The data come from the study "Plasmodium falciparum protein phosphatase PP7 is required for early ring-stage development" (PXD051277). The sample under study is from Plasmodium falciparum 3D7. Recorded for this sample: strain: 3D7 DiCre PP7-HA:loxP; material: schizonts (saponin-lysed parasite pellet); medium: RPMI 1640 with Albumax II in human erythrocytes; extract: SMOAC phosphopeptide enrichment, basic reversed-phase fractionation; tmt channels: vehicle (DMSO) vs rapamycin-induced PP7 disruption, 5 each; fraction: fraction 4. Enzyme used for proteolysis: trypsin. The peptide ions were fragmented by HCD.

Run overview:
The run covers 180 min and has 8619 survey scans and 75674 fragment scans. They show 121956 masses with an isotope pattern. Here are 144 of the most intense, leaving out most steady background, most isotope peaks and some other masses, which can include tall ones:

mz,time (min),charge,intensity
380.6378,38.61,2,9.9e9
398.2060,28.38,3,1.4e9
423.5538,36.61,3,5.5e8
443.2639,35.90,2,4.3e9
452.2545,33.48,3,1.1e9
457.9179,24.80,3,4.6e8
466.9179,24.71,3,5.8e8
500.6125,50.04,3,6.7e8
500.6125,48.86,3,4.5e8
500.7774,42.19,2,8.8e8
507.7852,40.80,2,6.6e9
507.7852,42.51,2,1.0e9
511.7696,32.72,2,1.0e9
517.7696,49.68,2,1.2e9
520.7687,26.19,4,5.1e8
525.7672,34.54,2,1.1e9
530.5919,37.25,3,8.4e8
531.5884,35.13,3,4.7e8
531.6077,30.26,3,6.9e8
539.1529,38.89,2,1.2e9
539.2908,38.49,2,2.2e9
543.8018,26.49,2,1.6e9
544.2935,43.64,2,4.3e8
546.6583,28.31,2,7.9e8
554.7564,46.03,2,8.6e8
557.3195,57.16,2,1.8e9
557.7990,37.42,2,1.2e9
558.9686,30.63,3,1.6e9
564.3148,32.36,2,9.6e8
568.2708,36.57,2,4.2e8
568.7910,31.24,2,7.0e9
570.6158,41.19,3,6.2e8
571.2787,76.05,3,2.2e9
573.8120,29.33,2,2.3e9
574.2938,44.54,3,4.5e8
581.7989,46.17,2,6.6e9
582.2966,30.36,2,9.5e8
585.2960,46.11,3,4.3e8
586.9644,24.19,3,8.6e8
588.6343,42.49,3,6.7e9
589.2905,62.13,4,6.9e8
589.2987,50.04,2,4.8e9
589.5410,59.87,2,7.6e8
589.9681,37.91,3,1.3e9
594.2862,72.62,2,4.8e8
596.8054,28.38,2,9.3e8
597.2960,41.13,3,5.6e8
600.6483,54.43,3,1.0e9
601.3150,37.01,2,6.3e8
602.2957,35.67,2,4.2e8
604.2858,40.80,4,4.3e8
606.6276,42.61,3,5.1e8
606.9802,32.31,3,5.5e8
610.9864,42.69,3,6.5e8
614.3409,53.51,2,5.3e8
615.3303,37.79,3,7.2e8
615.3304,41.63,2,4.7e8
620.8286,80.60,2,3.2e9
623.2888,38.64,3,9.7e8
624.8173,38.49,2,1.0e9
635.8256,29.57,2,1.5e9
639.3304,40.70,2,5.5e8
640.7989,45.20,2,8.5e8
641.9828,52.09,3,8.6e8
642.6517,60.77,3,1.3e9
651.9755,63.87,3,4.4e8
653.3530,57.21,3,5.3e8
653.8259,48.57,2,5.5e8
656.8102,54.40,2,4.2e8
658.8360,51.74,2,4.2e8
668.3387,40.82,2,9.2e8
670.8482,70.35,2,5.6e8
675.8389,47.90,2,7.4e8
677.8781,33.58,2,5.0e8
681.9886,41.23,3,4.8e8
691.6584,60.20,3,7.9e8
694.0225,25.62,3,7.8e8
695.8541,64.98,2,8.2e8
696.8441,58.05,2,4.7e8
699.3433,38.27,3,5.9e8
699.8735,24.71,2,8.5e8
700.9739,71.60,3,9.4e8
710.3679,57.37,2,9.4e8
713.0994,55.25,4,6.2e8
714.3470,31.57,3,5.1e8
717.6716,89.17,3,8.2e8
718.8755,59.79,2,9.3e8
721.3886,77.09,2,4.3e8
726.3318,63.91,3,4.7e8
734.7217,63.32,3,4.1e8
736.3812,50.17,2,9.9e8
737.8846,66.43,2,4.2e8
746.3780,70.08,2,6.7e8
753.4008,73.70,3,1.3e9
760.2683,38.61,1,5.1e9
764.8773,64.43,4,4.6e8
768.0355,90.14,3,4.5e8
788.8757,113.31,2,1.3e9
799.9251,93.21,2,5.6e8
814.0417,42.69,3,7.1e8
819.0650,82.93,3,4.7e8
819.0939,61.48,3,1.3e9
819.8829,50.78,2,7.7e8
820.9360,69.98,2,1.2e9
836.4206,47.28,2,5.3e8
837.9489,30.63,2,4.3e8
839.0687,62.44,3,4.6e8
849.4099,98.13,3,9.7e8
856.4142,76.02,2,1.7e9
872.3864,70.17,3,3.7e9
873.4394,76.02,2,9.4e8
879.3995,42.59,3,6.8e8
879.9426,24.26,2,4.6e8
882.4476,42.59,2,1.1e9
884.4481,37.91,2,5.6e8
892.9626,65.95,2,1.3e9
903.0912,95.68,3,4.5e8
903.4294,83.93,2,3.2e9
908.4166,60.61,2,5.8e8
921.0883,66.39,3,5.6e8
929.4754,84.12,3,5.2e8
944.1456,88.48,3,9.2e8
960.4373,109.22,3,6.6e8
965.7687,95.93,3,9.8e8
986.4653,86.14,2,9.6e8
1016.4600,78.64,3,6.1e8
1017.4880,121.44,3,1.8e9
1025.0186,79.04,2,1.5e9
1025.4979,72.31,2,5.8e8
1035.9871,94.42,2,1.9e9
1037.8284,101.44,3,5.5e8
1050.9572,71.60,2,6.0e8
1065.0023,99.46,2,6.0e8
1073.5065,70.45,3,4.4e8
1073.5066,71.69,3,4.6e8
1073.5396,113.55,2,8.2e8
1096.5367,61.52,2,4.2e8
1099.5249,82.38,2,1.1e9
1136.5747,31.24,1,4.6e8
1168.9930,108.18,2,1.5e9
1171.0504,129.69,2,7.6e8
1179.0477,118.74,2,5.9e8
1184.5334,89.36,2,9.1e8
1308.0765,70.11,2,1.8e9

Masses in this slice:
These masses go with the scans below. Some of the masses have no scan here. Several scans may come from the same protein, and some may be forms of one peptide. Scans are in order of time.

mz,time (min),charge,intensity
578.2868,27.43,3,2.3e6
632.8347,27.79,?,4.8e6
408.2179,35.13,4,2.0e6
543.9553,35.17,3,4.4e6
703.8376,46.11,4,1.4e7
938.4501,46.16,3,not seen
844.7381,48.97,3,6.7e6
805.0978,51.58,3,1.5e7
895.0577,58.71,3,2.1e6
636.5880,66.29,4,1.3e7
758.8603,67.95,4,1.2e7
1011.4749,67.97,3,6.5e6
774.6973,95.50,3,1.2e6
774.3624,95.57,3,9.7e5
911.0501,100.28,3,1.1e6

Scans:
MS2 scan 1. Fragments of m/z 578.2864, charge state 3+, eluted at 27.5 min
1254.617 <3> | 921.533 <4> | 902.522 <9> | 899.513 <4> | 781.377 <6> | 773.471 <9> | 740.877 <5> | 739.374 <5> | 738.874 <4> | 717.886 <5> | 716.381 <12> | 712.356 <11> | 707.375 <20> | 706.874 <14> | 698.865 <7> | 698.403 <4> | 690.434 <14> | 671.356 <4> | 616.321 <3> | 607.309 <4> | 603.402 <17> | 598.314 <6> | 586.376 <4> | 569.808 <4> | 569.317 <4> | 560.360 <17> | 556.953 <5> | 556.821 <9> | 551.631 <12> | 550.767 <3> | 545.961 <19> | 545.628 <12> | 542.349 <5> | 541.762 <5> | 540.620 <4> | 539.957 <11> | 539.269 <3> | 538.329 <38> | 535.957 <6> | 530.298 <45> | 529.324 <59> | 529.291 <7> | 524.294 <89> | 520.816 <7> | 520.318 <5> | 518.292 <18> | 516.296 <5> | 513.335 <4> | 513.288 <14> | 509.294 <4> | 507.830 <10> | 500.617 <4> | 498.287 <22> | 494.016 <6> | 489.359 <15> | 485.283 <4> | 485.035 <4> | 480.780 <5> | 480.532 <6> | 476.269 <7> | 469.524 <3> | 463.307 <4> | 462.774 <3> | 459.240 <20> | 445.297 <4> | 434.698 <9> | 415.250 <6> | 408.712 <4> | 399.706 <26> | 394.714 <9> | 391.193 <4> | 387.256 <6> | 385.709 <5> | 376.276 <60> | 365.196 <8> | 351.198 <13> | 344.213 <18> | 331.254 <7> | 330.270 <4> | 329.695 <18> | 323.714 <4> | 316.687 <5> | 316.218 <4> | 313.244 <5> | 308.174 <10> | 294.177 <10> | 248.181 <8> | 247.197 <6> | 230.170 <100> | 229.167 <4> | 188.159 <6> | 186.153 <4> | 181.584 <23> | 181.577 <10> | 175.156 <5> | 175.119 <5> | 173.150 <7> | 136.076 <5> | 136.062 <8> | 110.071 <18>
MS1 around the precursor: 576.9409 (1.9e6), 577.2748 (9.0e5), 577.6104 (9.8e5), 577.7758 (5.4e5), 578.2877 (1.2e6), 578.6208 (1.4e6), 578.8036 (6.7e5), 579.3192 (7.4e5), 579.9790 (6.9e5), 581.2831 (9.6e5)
Assignment: [+229.1629]-NDRNS[+79.9663]M[+15.9949]SNLK[+229.1629] - 98%
Source protein: GTPase-activating protein, putative (PF3D7_0907200, Q8I379)
Interpreted peaks:
ion	m/z
tag ion	230.170
y(1)	376.276
b(5)-98^2	399.706
b(2)	459.240
prec-98^3 13C	545.961
b(1)	344.213
y(3)	603.402
y(2)	489.359
y(4)	690.434
prec-98^3	545.628
b(4)-17	712.356
b(3)^2	308.174
y(5)-64	773.471
b(4)^2	365.196
b(3)-17	598.314
prec-64^3	556.953
a(1)	316.218
y(3)-17	586.376

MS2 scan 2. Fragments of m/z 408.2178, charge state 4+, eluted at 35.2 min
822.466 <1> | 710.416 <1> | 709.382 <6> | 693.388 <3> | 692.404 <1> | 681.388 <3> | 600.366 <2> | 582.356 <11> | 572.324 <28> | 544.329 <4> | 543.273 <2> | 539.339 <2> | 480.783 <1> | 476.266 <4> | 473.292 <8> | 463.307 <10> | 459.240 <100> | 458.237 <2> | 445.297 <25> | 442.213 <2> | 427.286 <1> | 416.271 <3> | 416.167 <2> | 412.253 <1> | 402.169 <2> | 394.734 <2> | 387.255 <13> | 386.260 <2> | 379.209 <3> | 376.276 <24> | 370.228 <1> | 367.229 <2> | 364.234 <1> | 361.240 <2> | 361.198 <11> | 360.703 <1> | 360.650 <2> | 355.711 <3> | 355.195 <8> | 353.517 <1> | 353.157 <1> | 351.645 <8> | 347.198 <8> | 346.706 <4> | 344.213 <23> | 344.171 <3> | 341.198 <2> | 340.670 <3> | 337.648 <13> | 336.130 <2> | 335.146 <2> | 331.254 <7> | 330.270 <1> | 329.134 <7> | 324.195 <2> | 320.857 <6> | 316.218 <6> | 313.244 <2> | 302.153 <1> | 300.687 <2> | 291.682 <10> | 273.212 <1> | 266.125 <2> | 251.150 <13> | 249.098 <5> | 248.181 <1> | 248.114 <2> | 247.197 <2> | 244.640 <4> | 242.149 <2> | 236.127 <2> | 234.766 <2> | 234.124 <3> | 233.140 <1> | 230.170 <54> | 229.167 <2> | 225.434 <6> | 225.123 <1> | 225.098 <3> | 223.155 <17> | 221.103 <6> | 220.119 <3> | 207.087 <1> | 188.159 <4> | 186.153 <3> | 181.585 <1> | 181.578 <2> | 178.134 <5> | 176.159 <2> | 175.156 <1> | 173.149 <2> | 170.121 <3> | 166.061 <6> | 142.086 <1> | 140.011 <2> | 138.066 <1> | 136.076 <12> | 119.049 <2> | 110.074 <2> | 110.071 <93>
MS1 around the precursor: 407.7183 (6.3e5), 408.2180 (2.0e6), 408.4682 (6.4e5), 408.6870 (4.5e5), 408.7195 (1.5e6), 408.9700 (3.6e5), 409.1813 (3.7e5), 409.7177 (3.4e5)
Assignment: [+229.1629]-NDIHIQHS[+79.9663]K[+229.1629] - 99%
Source protein: GTPase-activating protein, putative (PF3D7_0907200, Q8I379)
Interpreted peaks:
ion	m/z
b(2)	459.240
imm. H	110.071
tag ion	230.170
b(3)	572.324
y(2)-98	445.297
y(1)	376.276
b(1)	344.213
y(2)-98^2	223.155
int IH	251.150
y(3)-98	582.356
y(3)-98^2	291.682
b(4)^2	355.195
a(1)	316.218
b(4)	709.382
a(3)	544.329
a(4)	681.388
y(3)^2	340.670
int HIQ	379.209
y(4)-98^2	355.711
y(2)	543.273
b(2)-17	442.213
int QH	266.125
int IQ	242.149
y(5)-98^2	412.253
int IHI	364.234
y(4)-98	710.416
y(6)^3	353.517
b(5)	822.466
y(6)-98^2	480.783

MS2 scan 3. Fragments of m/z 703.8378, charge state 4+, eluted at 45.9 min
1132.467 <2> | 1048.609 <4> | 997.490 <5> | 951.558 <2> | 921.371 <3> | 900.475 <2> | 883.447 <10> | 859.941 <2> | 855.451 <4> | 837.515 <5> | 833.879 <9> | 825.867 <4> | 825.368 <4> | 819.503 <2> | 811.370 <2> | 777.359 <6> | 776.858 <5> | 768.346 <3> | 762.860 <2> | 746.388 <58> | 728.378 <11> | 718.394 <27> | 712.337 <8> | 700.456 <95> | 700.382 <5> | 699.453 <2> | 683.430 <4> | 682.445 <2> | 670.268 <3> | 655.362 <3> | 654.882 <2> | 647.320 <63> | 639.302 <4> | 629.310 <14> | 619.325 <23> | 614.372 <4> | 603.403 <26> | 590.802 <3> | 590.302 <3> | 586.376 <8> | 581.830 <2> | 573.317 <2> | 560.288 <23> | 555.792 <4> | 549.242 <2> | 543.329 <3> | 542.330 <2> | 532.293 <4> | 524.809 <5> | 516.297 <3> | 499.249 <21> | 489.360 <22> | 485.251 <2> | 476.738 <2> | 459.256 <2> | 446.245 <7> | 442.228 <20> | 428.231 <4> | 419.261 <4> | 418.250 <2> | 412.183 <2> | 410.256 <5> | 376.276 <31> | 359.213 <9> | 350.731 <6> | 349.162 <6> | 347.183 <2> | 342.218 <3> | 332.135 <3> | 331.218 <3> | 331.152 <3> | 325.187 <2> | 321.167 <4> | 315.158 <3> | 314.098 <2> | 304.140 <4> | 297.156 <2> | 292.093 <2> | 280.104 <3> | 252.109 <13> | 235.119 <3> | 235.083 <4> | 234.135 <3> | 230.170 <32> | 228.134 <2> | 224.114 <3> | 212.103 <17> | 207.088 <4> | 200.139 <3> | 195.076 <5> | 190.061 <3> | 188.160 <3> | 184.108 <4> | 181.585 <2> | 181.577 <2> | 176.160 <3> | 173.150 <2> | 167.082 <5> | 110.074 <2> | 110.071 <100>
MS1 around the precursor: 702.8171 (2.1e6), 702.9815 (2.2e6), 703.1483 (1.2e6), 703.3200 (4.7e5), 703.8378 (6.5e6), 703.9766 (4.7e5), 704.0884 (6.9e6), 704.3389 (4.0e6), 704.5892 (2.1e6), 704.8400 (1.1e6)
Assignment: [+229.1629]-ESNSVHNIS[+79.9663]DEENPNHPNLK[+229.1629] - 99%
Source protein: GTPase-activating protein, putative (PF3D7_0907200, Q8I379)
Interpreted peaks:
ion	m/z
imm. H	110.071
y(4)	700.456
b(4)	647.320
b(5)	746.388
tag ion	230.170
y(1)	376.276
a(5)	718.394
y(3)	603.403
a(4)	619.325
b(3)	560.288
y(2)	489.360
b(7)^2	499.249
b(6)^2	442.228
int NP	212.103
b(4)-18	629.310
int HN	252.109
b(5)-18	728.378
b(6)	883.447
b(1)	359.213
b(13)-98^2	833.879
b(11)-98^2	712.337
y(3)-17	586.376
b(2)	446.245
b(12)-98^2 13C	777.359
y(4)^2	350.731
int PNH	349.162
b(12)-98^2	776.858
y(7)^2	524.809
y(5)	837.515
b(7)	997.490
a(3)	532.293
b(2)-18	428.231
y(7)	1048.609
b(8)^2	555.792
int NP-28	184.108
a(6)	855.451
y(5)^2	419.261
y(4)-17	683.430
int NI-28	200.139
int HP	235.119
b(9)-98^2 13C	590.802
a(1)	331.218
y(7)-17^2	516.297
b(9)-98^2	590.302
int HN-28	224.114
y(4)-17^2	342.218
y(4)-18	682.445
y(6)	951.558
int NI	228.134
int PNL	325.187
a(2)	418.250
y(8)^2	581.830
y(8)-17^2	573.317

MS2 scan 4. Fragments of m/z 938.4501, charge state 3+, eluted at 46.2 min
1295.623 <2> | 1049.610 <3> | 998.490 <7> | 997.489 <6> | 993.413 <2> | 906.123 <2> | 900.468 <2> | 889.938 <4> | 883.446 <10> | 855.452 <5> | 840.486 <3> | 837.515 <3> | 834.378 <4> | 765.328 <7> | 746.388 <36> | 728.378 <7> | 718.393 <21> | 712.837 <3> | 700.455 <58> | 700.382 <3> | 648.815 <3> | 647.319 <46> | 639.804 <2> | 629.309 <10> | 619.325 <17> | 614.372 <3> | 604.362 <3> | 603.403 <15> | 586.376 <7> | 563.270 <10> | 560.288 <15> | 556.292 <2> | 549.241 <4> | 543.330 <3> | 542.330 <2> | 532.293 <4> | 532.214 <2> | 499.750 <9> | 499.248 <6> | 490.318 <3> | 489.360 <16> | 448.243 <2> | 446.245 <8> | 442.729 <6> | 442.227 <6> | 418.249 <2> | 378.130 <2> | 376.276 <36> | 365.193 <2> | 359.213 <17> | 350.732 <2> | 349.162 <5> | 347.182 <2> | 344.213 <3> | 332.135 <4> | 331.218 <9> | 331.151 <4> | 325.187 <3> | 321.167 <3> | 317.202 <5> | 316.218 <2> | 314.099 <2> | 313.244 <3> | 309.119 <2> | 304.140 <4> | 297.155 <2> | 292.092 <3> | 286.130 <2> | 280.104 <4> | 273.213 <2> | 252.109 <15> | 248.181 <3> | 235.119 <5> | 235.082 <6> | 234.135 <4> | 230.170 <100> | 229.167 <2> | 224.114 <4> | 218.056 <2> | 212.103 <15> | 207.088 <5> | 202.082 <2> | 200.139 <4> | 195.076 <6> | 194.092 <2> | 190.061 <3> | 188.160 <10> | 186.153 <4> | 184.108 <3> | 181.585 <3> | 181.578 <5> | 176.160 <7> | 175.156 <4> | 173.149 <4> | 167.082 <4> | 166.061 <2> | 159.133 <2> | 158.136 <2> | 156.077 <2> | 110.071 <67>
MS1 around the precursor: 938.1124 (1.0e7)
Assignment: [+229.1629]-ESNSVHNIS[+79.9663]DEENPNHPNLK[+229.1629] at M+1 - 98%
Source protein: GTPase-activating protein, putative (PF3D7_0907200, Q8I379)
Interpreted peaks:
ion	m/z
tag ion	230.170
imm. H	110.071
y(4)	700.455
b(4)	647.319
b(5)	746.388
y(1)	376.276
a(5)	718.393
b(1)	359.213
a(4)	619.325
y(2)	489.360
int HN	252.109
b(3)	560.288
y(3)	603.403
int NP	212.103
b(4)-18	629.309
b(6)	883.446
a(1)	331.218
b(7)^2 13C	499.750
b(2)	446.245
y(3)-17	586.376
b(7) 13C	998.490
b(5)-18	728.378
b(6)^2 13C	442.729
b(7)	997.489
b(7)^2	499.248
b(6)^2	442.227
int PNH	349.162
a(6)	855.452
int HP	235.119
a(3)	532.293
int HN-28	224.114
y(5)	837.515
int NP-28	184.108
int PNL	325.187
y(4)^2	350.732
int HNI	365.193
a(2)	418.249
int SN	202.082

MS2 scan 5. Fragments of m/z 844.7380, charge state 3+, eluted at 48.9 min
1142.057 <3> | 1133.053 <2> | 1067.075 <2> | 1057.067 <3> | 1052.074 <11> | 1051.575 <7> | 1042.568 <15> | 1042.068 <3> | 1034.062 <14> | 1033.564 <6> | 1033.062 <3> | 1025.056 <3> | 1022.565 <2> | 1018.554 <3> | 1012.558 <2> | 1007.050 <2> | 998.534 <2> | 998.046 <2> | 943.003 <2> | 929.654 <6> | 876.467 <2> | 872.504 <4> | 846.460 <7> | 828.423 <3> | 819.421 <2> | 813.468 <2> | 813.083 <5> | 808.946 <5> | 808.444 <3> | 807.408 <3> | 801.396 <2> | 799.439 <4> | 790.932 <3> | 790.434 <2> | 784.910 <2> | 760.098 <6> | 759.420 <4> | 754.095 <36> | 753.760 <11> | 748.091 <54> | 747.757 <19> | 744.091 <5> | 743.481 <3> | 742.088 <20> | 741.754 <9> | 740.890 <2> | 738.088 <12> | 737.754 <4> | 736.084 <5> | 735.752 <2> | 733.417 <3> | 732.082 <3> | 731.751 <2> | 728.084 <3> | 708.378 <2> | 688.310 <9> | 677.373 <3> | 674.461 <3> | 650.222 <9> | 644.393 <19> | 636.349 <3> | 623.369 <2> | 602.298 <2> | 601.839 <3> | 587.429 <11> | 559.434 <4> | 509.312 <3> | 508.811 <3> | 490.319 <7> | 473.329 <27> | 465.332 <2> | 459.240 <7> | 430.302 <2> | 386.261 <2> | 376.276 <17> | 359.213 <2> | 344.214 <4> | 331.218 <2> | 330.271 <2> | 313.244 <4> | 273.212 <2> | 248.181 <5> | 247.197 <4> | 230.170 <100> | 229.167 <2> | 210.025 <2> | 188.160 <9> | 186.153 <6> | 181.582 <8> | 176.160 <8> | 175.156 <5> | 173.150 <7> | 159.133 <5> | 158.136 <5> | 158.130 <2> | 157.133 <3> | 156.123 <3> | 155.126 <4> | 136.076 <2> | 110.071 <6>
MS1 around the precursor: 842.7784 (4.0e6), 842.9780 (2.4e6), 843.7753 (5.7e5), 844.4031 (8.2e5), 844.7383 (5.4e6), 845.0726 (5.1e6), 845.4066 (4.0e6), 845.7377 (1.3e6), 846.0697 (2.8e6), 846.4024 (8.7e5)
Assignment: [+229.1629]-NDNDIMNS[+79.9663]NK[+229.1629]ENDNK[+229.1629] - 90%
Source protein: GTPase-activating protein, putative (PF3D7_0907200, Q8I379)
Interpreted peaks:
ion	m/z
tag ion	230.170
y(1)	376.276
b(4)	688.310
y(2)	490.319
b(2)	459.240
b(1)	344.214
b(5)	801.396

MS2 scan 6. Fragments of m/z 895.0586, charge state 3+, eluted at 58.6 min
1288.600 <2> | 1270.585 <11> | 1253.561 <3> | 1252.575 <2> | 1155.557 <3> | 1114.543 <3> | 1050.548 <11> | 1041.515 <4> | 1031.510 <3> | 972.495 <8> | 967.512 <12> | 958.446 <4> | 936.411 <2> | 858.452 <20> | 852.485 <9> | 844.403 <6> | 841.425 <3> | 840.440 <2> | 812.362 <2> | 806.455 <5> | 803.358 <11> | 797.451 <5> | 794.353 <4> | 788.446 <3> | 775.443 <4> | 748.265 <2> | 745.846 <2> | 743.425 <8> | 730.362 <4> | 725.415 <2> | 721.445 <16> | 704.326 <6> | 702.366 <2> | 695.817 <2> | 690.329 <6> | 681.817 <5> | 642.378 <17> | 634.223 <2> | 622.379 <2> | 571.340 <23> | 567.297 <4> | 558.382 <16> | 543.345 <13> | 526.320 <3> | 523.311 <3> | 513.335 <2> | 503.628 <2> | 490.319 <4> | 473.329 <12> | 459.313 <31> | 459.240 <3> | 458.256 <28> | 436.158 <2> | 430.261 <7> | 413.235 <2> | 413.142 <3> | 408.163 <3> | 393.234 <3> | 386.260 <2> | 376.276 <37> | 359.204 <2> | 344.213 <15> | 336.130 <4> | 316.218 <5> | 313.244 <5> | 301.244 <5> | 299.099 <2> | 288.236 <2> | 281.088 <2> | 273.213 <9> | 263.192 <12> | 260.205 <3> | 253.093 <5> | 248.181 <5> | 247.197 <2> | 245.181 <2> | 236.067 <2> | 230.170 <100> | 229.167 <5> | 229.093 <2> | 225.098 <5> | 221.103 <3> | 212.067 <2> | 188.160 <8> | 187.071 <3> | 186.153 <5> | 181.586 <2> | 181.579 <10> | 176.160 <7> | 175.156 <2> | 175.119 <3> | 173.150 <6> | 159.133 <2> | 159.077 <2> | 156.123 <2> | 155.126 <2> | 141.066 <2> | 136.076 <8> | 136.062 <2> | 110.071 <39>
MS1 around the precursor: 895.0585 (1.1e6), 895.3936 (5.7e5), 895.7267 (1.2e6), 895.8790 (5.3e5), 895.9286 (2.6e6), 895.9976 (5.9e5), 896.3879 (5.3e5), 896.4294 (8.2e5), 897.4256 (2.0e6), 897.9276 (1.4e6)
Assignment: [+229.1629]-NNIATDNS[+79.9663]NDHM[+15.9949]DMYVM[+15.9949]K[+229.1629] - 85% / [+229.1629]-NNIATDNS[+79.9663]NDHMDM[+15.9949]YVM[+15.9949]K[+229.1629] - 10%
Source protein: GTPase-activating protein, putative (PF3D7_0907200, Q8I379)
Interpreted peaks, taking the likeliest candidate:
ion	m/z
tag ion	230.170
imm. H	110.071
y(1)	376.276
y(2)-64	459.313
b(2)	458.256
b(3)	571.340
b(6)	858.452
b(4)	642.378
y(3)-64	558.382
y(4)-64	721.445
b(1)	344.213
a(3)	543.345
y(6)-64	967.512
b(10)-98	1270.585
y(5)-64	852.485
imm. Y	136.076
b(5)	743.425
b(7)	972.495
a(2)	430.261
b(11)-98^2	704.326
a(1)	316.218
b(8)-98	1041.515
b(9)-98	1155.557
y(7)-64	1114.543
y(2)	523.311
y(6)	1031.510
b(6)-17	841.425
y(3)	622.379
b(5)-18	725.415
b(6)-18	840.440

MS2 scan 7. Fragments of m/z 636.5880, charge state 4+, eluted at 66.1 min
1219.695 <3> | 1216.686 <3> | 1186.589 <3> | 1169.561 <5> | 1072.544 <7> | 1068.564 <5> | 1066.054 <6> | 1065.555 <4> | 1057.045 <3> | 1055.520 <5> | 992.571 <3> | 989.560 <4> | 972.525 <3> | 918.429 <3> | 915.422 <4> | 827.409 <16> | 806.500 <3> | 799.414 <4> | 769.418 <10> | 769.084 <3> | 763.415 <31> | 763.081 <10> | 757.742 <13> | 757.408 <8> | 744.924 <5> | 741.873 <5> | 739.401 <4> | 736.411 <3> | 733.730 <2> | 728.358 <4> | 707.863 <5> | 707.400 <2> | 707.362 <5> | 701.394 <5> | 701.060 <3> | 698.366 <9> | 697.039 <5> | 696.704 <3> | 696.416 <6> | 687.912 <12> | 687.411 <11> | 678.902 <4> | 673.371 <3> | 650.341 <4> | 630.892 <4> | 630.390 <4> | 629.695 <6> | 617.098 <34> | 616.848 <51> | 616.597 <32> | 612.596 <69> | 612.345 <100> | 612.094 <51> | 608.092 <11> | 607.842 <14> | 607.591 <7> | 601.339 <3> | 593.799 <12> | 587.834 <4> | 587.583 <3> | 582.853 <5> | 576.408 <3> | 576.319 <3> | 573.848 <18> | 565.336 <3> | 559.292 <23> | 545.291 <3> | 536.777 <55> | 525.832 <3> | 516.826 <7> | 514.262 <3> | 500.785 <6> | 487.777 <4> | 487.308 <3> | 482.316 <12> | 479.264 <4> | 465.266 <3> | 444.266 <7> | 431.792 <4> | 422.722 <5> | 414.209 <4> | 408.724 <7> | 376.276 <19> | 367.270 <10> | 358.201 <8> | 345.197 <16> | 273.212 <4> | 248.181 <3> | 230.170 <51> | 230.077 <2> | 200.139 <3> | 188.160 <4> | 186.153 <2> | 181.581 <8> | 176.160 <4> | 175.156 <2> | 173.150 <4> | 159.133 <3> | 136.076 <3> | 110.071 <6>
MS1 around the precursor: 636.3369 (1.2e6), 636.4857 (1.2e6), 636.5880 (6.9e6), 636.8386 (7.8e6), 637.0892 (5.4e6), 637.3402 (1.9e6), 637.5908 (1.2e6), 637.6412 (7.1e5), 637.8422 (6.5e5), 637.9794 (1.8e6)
Assignment: [+229.1629]-DVDRELDNINS[+79.9663]TEK[+229.1629]K[+229.1629] - 95%
Source protein: GTPase-activating protein, putative (PF3D7_0907200, Q8I379)
Interpreted peaks:
ion	m/z
prec-98^4 13C	612.345
prec-98^4 13C2	612.596
b(7)^2	536.777
prec-98^4	612.094
tag ion	230.170
b(3)	559.292
y(1)	376.276
y(6)-98^2	573.848
b(5)-17	827.409
b(1)	345.197
y(4)^2	482.316
b(8)^2	593.799
y(8)-98^2 13C	687.912
y(8)-98^2	687.411
y(2)^2	367.270
b(4)-17	698.366
b(4)^2	358.201
y(5)-98^2	516.826
b(7)	1072.544
b(2)	444.266
b(10)^2 13C	707.863
b(7)-17	1055.520
b(11)-98^2	741.873
b(10)^2	707.362
b(5)^2	422.722
b(8)-17	1169.561
y(9)-98^2	744.924
y(7)-98^2 13C	630.892
y(7)-98^2	630.390
y(3)^2	431.792
b(9)^2	650.341
b(6)^2	479.264
b(5)-17^2	414.209
int DREL	514.262
b(8)	1186.589

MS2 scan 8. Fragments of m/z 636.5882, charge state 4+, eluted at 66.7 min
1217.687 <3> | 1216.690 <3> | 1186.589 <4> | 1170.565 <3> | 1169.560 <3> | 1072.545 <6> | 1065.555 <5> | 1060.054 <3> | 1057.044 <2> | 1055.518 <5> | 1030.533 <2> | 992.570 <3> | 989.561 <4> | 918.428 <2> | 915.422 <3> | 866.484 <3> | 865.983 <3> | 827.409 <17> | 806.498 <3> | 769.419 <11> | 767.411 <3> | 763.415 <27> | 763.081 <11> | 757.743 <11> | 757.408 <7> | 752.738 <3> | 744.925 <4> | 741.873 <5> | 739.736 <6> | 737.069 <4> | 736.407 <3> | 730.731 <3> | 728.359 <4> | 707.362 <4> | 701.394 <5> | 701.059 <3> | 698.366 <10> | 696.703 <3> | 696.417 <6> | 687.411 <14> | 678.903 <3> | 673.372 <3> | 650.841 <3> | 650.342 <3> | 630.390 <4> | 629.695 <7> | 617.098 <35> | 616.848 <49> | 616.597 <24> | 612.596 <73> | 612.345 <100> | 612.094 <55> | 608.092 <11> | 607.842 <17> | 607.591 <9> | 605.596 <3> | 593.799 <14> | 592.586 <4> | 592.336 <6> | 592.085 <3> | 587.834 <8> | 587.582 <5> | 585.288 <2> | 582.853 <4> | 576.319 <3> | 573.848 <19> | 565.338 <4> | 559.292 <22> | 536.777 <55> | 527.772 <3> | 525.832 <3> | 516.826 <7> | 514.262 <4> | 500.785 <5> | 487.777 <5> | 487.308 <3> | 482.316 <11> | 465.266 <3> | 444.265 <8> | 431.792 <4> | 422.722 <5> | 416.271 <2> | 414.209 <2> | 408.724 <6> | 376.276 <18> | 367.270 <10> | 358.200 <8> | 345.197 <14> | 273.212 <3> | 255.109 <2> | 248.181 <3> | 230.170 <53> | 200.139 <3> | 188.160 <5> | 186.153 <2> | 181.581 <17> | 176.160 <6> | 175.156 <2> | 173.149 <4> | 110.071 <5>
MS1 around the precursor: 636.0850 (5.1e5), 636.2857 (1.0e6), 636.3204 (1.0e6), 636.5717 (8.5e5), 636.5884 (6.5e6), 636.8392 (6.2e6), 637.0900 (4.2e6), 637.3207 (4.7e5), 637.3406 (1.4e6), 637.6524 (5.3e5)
Same precursor as scan 7. Shared peaks include scan 7's b(8), b(8)^2, b(9)^2, b(10)^2, y(1), y(2)^2, y(3)^2 and y(4)^2.
Assignment: [+229.1629]-DVDRELDNINS[+79.9663]TEK[+229.1629]K[+229.1629] - 95%
Source protein: GTPase-activating protein, putative (PF3D7_0907200, Q8I379)
Interpreted peaks:
ion	m/z
prec-98^4 13C	612.345
prec-98^4 13C2	612.596
b(7)^2	536.777
prec-98^4	612.094
tag ion	230.170
b(3)	559.292
y(6)-98^2	573.848
y(1)	376.276
b(5)-17	827.409
b(8)^2	593.799
b(1)	345.197
y(8)-98^2	687.411
y(4)^2	482.316
b(4)-17	698.366
y(2)^2	367.270
b(4)^2	358.200
b(2)	444.265
y(5)-98^2	516.826
b(7)	1072.545
b(7)-17	1055.518
b(11)-98^2	741.873
b(5)^2	422.722
b(10)^2	707.362
y(7)-98^2	630.390
int DREL	514.262
b(8)	1186.589
y(3)^2	431.792
y(9)-98^2	744.925
y(8)^2	736.407
y(11)-98^2 13C	866.484
b(9)^2 13C	650.841
b(9)^2	650.342
y(11)-98^2	865.983
b(7)-18^2	527.772
b(8)-17 13C	1170.565
b(8)-17	1169.560
b(5)-17^2	414.209
b(8)-17^2	585.288
a(2)	416.271

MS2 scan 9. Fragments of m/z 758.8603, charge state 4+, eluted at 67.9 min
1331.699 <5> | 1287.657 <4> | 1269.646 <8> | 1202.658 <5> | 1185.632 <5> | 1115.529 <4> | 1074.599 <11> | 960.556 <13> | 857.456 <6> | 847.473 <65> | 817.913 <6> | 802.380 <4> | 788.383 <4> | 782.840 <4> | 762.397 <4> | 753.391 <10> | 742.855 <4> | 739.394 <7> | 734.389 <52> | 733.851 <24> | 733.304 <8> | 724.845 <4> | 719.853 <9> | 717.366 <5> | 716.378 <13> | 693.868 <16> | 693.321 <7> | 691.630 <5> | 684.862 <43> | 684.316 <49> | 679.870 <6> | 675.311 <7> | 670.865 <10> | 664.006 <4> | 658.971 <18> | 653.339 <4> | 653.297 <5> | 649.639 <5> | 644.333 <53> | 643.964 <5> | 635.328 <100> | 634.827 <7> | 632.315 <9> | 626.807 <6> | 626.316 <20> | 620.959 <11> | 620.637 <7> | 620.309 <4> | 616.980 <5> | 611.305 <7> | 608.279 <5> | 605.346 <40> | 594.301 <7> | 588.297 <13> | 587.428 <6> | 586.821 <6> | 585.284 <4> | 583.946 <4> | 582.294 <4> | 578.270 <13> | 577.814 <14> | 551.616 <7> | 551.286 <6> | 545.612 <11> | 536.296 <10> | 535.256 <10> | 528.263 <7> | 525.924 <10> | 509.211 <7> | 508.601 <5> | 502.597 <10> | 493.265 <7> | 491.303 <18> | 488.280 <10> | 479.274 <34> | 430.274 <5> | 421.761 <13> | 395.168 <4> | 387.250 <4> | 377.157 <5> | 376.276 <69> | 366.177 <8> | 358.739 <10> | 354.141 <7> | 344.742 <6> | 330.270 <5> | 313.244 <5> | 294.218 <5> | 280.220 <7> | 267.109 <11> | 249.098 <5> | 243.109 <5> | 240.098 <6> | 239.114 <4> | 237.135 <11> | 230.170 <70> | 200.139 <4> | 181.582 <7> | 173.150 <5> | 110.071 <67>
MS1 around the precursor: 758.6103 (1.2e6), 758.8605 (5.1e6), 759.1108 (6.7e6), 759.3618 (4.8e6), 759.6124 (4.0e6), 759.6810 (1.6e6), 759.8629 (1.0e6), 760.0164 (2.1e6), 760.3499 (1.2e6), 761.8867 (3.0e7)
Assignment: [+229.1629]-K[+229.1629]EGS[+79.9663]DNT[+79.9663]DVHEQNILENDK[+229.1629] - 99%
Source protein: GTPase-activating protein, putative (PF3D7_0907200, Q8I379)
Interpreted peaks:
ion	m/z
tag ion	230.170
y(1)	376.276
imm. H	110.071
y(5)	847.473
y(4)	734.389
b(8)-98^2	684.316
y(3)	605.346
b(5)-98^2	479.274
b(9)-98^2	733.851
y(2)	491.303
b(4)-98^2	421.761
y(6)	960.556
y(4)-18	716.378
y(7)	1074.599
int VH	237.135
int HE	267.109
b(6)-98^2	536.296
b(2)^2	358.739
int VHE	366.177
b(8)^2	733.304
int HEQN	509.211
b(5)^2	528.263
b(7)-98^2	626.807
b(1)	587.428
y(8)-17	1185.632
y(8)	1202.658
y(4)-17	717.366
b(13)^3	691.630
int HE-18	249.098
int HEQ-18	377.157
y(9)	1331.699
b(1)^2	294.218
int QN	243.109
b(6)^2	585.284
int HE-28	239.114
b(10)-98^2	802.380
b(3)^2	387.250
b(9)^2	782.840
int HEQ	395.168

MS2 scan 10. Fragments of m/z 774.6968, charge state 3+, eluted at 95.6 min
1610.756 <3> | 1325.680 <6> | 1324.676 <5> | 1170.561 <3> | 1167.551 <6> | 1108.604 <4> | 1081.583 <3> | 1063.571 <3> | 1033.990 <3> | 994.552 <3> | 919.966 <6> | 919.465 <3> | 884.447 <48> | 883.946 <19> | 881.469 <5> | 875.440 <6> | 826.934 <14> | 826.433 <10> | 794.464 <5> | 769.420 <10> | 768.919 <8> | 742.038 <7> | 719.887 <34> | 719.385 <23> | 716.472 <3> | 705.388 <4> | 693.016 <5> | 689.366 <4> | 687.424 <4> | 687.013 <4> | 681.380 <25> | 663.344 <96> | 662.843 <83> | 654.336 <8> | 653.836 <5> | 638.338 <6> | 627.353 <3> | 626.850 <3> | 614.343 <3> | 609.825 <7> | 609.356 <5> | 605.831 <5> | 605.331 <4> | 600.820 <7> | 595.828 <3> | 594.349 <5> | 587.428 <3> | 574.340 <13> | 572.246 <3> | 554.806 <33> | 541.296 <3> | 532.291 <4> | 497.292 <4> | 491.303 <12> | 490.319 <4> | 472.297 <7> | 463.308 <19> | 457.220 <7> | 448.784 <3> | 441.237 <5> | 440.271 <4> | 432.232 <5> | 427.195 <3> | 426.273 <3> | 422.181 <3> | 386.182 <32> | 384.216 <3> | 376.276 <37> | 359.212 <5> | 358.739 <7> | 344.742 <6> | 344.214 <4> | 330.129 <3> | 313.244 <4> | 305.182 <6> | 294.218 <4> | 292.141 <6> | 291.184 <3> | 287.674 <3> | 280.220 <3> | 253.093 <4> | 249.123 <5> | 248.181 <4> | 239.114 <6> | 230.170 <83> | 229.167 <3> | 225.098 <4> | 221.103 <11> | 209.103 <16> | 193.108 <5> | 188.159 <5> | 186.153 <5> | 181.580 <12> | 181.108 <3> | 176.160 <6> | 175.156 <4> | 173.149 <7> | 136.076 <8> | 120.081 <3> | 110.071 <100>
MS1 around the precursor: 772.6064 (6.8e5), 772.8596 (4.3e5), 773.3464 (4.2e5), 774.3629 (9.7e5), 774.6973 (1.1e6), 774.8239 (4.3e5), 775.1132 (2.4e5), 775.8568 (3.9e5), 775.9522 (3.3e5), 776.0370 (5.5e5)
Assignment: [+229.1629]-K[+229.1629]EYNDTDLVDDAHT[+79.9663]F at M+1 - 99%
Source protein: GTPase-activating protein, putative (PF3D7_0907200, Q8I379)
Interpreted peaks:
ion	m/z
imm. H	110.071
b(7)^2 13C	663.344
b(7)^2	662.843
tag ion	230.170
b(11)^2 13C	884.447
b(8)^2 13C	719.887
b(5)^2	554.806
y(3)-98	386.182
b(8)^2	719.385
b(11)^2	883.946
b(10)^2 13C	826.934
b(9)^2 13C	769.420
b(10)^2	826.433
imm. Y	136.076
b(9)^2	768.919
b(7)-17^2	654.336
b(2)^2	358.739
y(4)-98	457.220
b(7) 13C	1325.680
b(12)^2 13C	919.966
b(11)-17^2	875.440
b(7)	1324.676
y(2)-98	249.123
b(7)-18^2	653.836
b(6)^2 13C	605.831
b(1)^2	294.218
b(6)^2	605.331
b(4)^2	497.292
b(3)^2	440.271
b(5)	1108.604
int VDD	330.129
b(12)^2	919.465
imm. F	120.081
b(1)	587.428
y(5)-98	572.246
b(2)	716.472

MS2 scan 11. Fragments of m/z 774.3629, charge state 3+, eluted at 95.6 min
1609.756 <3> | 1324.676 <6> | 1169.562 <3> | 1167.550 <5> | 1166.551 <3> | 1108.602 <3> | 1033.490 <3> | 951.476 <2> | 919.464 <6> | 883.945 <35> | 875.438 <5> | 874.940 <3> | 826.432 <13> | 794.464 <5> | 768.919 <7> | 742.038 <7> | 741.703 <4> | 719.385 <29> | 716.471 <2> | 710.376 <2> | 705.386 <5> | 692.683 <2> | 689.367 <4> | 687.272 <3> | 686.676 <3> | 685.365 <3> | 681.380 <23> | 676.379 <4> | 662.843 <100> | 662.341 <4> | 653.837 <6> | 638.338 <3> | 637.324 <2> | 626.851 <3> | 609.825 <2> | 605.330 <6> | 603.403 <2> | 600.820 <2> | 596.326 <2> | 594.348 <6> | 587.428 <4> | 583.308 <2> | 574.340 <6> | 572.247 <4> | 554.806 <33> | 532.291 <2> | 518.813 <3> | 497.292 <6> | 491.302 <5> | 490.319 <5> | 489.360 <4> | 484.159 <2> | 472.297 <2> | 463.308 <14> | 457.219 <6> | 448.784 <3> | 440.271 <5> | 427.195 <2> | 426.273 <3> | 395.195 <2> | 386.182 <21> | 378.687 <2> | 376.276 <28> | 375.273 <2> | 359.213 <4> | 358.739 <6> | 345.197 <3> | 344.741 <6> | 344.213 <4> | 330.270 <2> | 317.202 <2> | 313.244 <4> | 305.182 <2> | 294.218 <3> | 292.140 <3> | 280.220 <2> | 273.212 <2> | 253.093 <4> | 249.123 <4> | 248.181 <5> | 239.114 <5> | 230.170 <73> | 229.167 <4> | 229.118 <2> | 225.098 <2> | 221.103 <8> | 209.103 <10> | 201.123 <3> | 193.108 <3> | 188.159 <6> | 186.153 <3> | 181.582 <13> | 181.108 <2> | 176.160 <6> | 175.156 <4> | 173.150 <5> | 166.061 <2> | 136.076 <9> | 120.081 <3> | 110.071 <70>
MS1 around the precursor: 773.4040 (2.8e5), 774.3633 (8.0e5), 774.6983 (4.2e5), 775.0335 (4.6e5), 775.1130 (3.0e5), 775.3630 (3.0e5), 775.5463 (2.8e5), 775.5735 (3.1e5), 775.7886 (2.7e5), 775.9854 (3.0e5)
Assignment: [+229.1629]-K[+229.1629]EYNDTDLVDDAHT[+79.9663]F - 99%
Source protein: GTPase-activating protein, putative (PF3D7_0907200, Q8I379)
Interpreted peaks:
ion	m/z
b(7)^2	662.843
tag ion	230.170
imm. H	110.071
b(11)^2	883.945
b(5)^2	554.806
b(8)^2	719.385
y(3)-98	386.182
b(10)^2	826.432
int AH	209.103
imm. Y	136.076
prec-98^3 13C	742.038
b(9)^2	768.919
b(2)^2	358.739
b(4)^2	497.292
y(4)-98	457.219
b(6)^2	605.330
b(12)^2	919.464
b(7)-18^2	653.837
b(7)	1324.676
b(3)^2	440.271
b(11)-17^2	875.438
prec-98^3	741.703
y(2)-98	249.123
b(1)	587.428
y(5)-98	572.247
y(6)-98	687.272
b(1)^2	294.218
b(5)	1108.602
int DL-28	201.123
b(11)-18^2	874.940
imm. F	120.081
y(3)	484.159
int AH-28	181.108
b(2)	716.471
b(8)-18^2	710.376
b(6)-18^2	596.326
int DL	229.118

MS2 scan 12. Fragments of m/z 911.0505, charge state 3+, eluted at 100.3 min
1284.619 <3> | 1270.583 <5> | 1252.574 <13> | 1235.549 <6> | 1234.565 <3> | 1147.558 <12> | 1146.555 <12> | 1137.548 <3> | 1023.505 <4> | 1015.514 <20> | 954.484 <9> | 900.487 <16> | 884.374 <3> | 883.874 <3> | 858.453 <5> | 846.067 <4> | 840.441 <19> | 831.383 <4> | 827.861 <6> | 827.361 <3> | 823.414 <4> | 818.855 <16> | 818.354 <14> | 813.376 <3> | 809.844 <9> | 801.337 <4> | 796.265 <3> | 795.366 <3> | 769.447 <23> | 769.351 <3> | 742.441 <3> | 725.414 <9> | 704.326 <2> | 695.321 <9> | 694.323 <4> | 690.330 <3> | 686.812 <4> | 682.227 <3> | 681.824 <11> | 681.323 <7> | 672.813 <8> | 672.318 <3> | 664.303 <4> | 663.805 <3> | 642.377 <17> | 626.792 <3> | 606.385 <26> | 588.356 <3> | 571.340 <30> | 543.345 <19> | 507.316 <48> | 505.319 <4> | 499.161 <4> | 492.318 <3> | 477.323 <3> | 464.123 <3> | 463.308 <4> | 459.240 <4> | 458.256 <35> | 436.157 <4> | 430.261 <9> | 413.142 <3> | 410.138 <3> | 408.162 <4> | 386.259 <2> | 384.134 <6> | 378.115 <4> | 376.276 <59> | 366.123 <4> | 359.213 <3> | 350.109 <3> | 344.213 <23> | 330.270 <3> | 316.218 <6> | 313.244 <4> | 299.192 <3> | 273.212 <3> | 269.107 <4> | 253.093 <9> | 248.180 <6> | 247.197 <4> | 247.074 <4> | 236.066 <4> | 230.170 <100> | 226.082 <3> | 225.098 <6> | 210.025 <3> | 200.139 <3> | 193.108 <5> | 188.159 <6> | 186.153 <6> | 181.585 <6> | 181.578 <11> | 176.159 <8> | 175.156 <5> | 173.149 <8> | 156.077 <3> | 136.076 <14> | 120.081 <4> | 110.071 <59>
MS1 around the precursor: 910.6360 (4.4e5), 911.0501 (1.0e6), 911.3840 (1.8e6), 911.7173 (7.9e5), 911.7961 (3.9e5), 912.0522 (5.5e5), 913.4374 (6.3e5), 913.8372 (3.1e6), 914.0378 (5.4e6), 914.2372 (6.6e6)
Compared with scan 6, the neutral mass is about 47.98 Da heavier. The peaks in common include scan 6's b(1), b(2), b(3), b(4) and y(1).
Assignment: [+229.1629]-NNIAT[+79.9663]DNS[+79.9663]NDHMDMYVMK[+229.1629] - 99%
Source protein: GTPase-activating protein, putative (PF3D7_0907200, Q8I379)
Interpreted peaks:
ion	m/z
tag ion	230.170
y(1)	376.276
imm. H	110.071
y(2)	507.316
b(2)	458.256
b(3)	571.340
y(3)	606.385
y(4)	769.447
b(1)	344.213
y(6)	1015.514
a(3)	543.345
b(6)-98	840.441
b(4)	642.377
y(5)	900.487
imm. Y	136.076
y(7) 13C	1147.558
y(7)	1146.555
a(2)	430.261
b(7)-98	954.484
int DH	253.093
b(5)-98	725.414
int DHM	384.134
int DH-28	225.098
a(1)	316.218
int MD	247.074
int HM	269.107
int MDM	378.115
int DHMD	499.161
int DMY	410.138

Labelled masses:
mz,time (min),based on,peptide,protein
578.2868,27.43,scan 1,[+229.1629]-NDRNS[+79.9663]M[+15.9949]SNLK[+229.1629],"GTPase-activating protein, putative (Q8I379)"
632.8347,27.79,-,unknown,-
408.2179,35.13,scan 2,[+229.1629]-NDIHIQHS[+79.9663]K[+229.1629],"GTPase-activating protein, putative (Q8I379)"
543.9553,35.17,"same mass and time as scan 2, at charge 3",[+229.1629]-NDIHIQHS[+79.9663]K[+229.1629],"GTPase-activating protein, putative (Q8I379)"
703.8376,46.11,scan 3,[+229.1629]-ESNSVHNIS[+79.9663]DEENPNHPNLK[+229.1629],"GTPase-activating protein, putative (Q8I379)"
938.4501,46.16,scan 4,[+229.1629]-ESNSVHNIS[+79.9663]DEENPNHPNLK[+229.1629] at M+1,"GTPase-activating protein, putative (Q8I379)"
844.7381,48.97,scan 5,[+229.1629]-NDNDIMNS[+79.9663]NK[+229.1629]ENDNK[+229.1629],"GTPase-activating protein, putative (Q8I379)"
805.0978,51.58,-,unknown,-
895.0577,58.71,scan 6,[+229.1629]-NNIATDNS[+79.9663]NDHM[+15.9949]DMYVM[+15.9949]K[+229.1629] (site uncertain),"GTPase-activating protein, putative (Q8I379)"
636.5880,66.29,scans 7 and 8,[+229.1629]-DVDRELDNINS[+79.9663]TEK[+229.1629]K[+229.1629],"GTPase-activating protein, putative (Q8I379)"
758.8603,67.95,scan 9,[+229.1629]-K[+229.1629]EGS[+79.9663]DNT[+79.9663]DVHEQNILENDK[+229.1629],"GTPase-activating protein, putative (Q8I379)"
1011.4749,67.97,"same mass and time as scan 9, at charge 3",[+229.1629]-K[+229.1629]EGS[+79.9663]DNT[+79.9663]DVHEQNILENDK[+229.1629],"GTPase-activating protein, putative (Q8I379)"
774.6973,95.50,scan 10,[+229.1629]-K[+229.1629]EYNDTDLVDDAHT[+79.9663]F at M+1,"GTPase-activating protein, putative (Q8I379)"
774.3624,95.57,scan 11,[+229.1629]-K[+229.1629]EYNDTDLVDDAHT[+79.9663]F,"GTPase-activating protein, putative (Q8I379)"
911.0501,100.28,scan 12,[+229.1629]-NNIAT[+79.9663]DNS[+79.9663]NDHMDMYVMK[+229.1629],"GTPase-activating protein, putative (Q8I379)"

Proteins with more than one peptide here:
- Scans 1, 2, 3, 4, 5, 6, 7, 8, 9, 10, 11 and 12: 8 peptides of GTPase-activating protein, putative (PF3D7_0907200, Q8I379). These scans cover residues 43-61, 68-82, 751-770, 779-796, 922-930, 936-945 and 1105-1133 of its 1133 residues.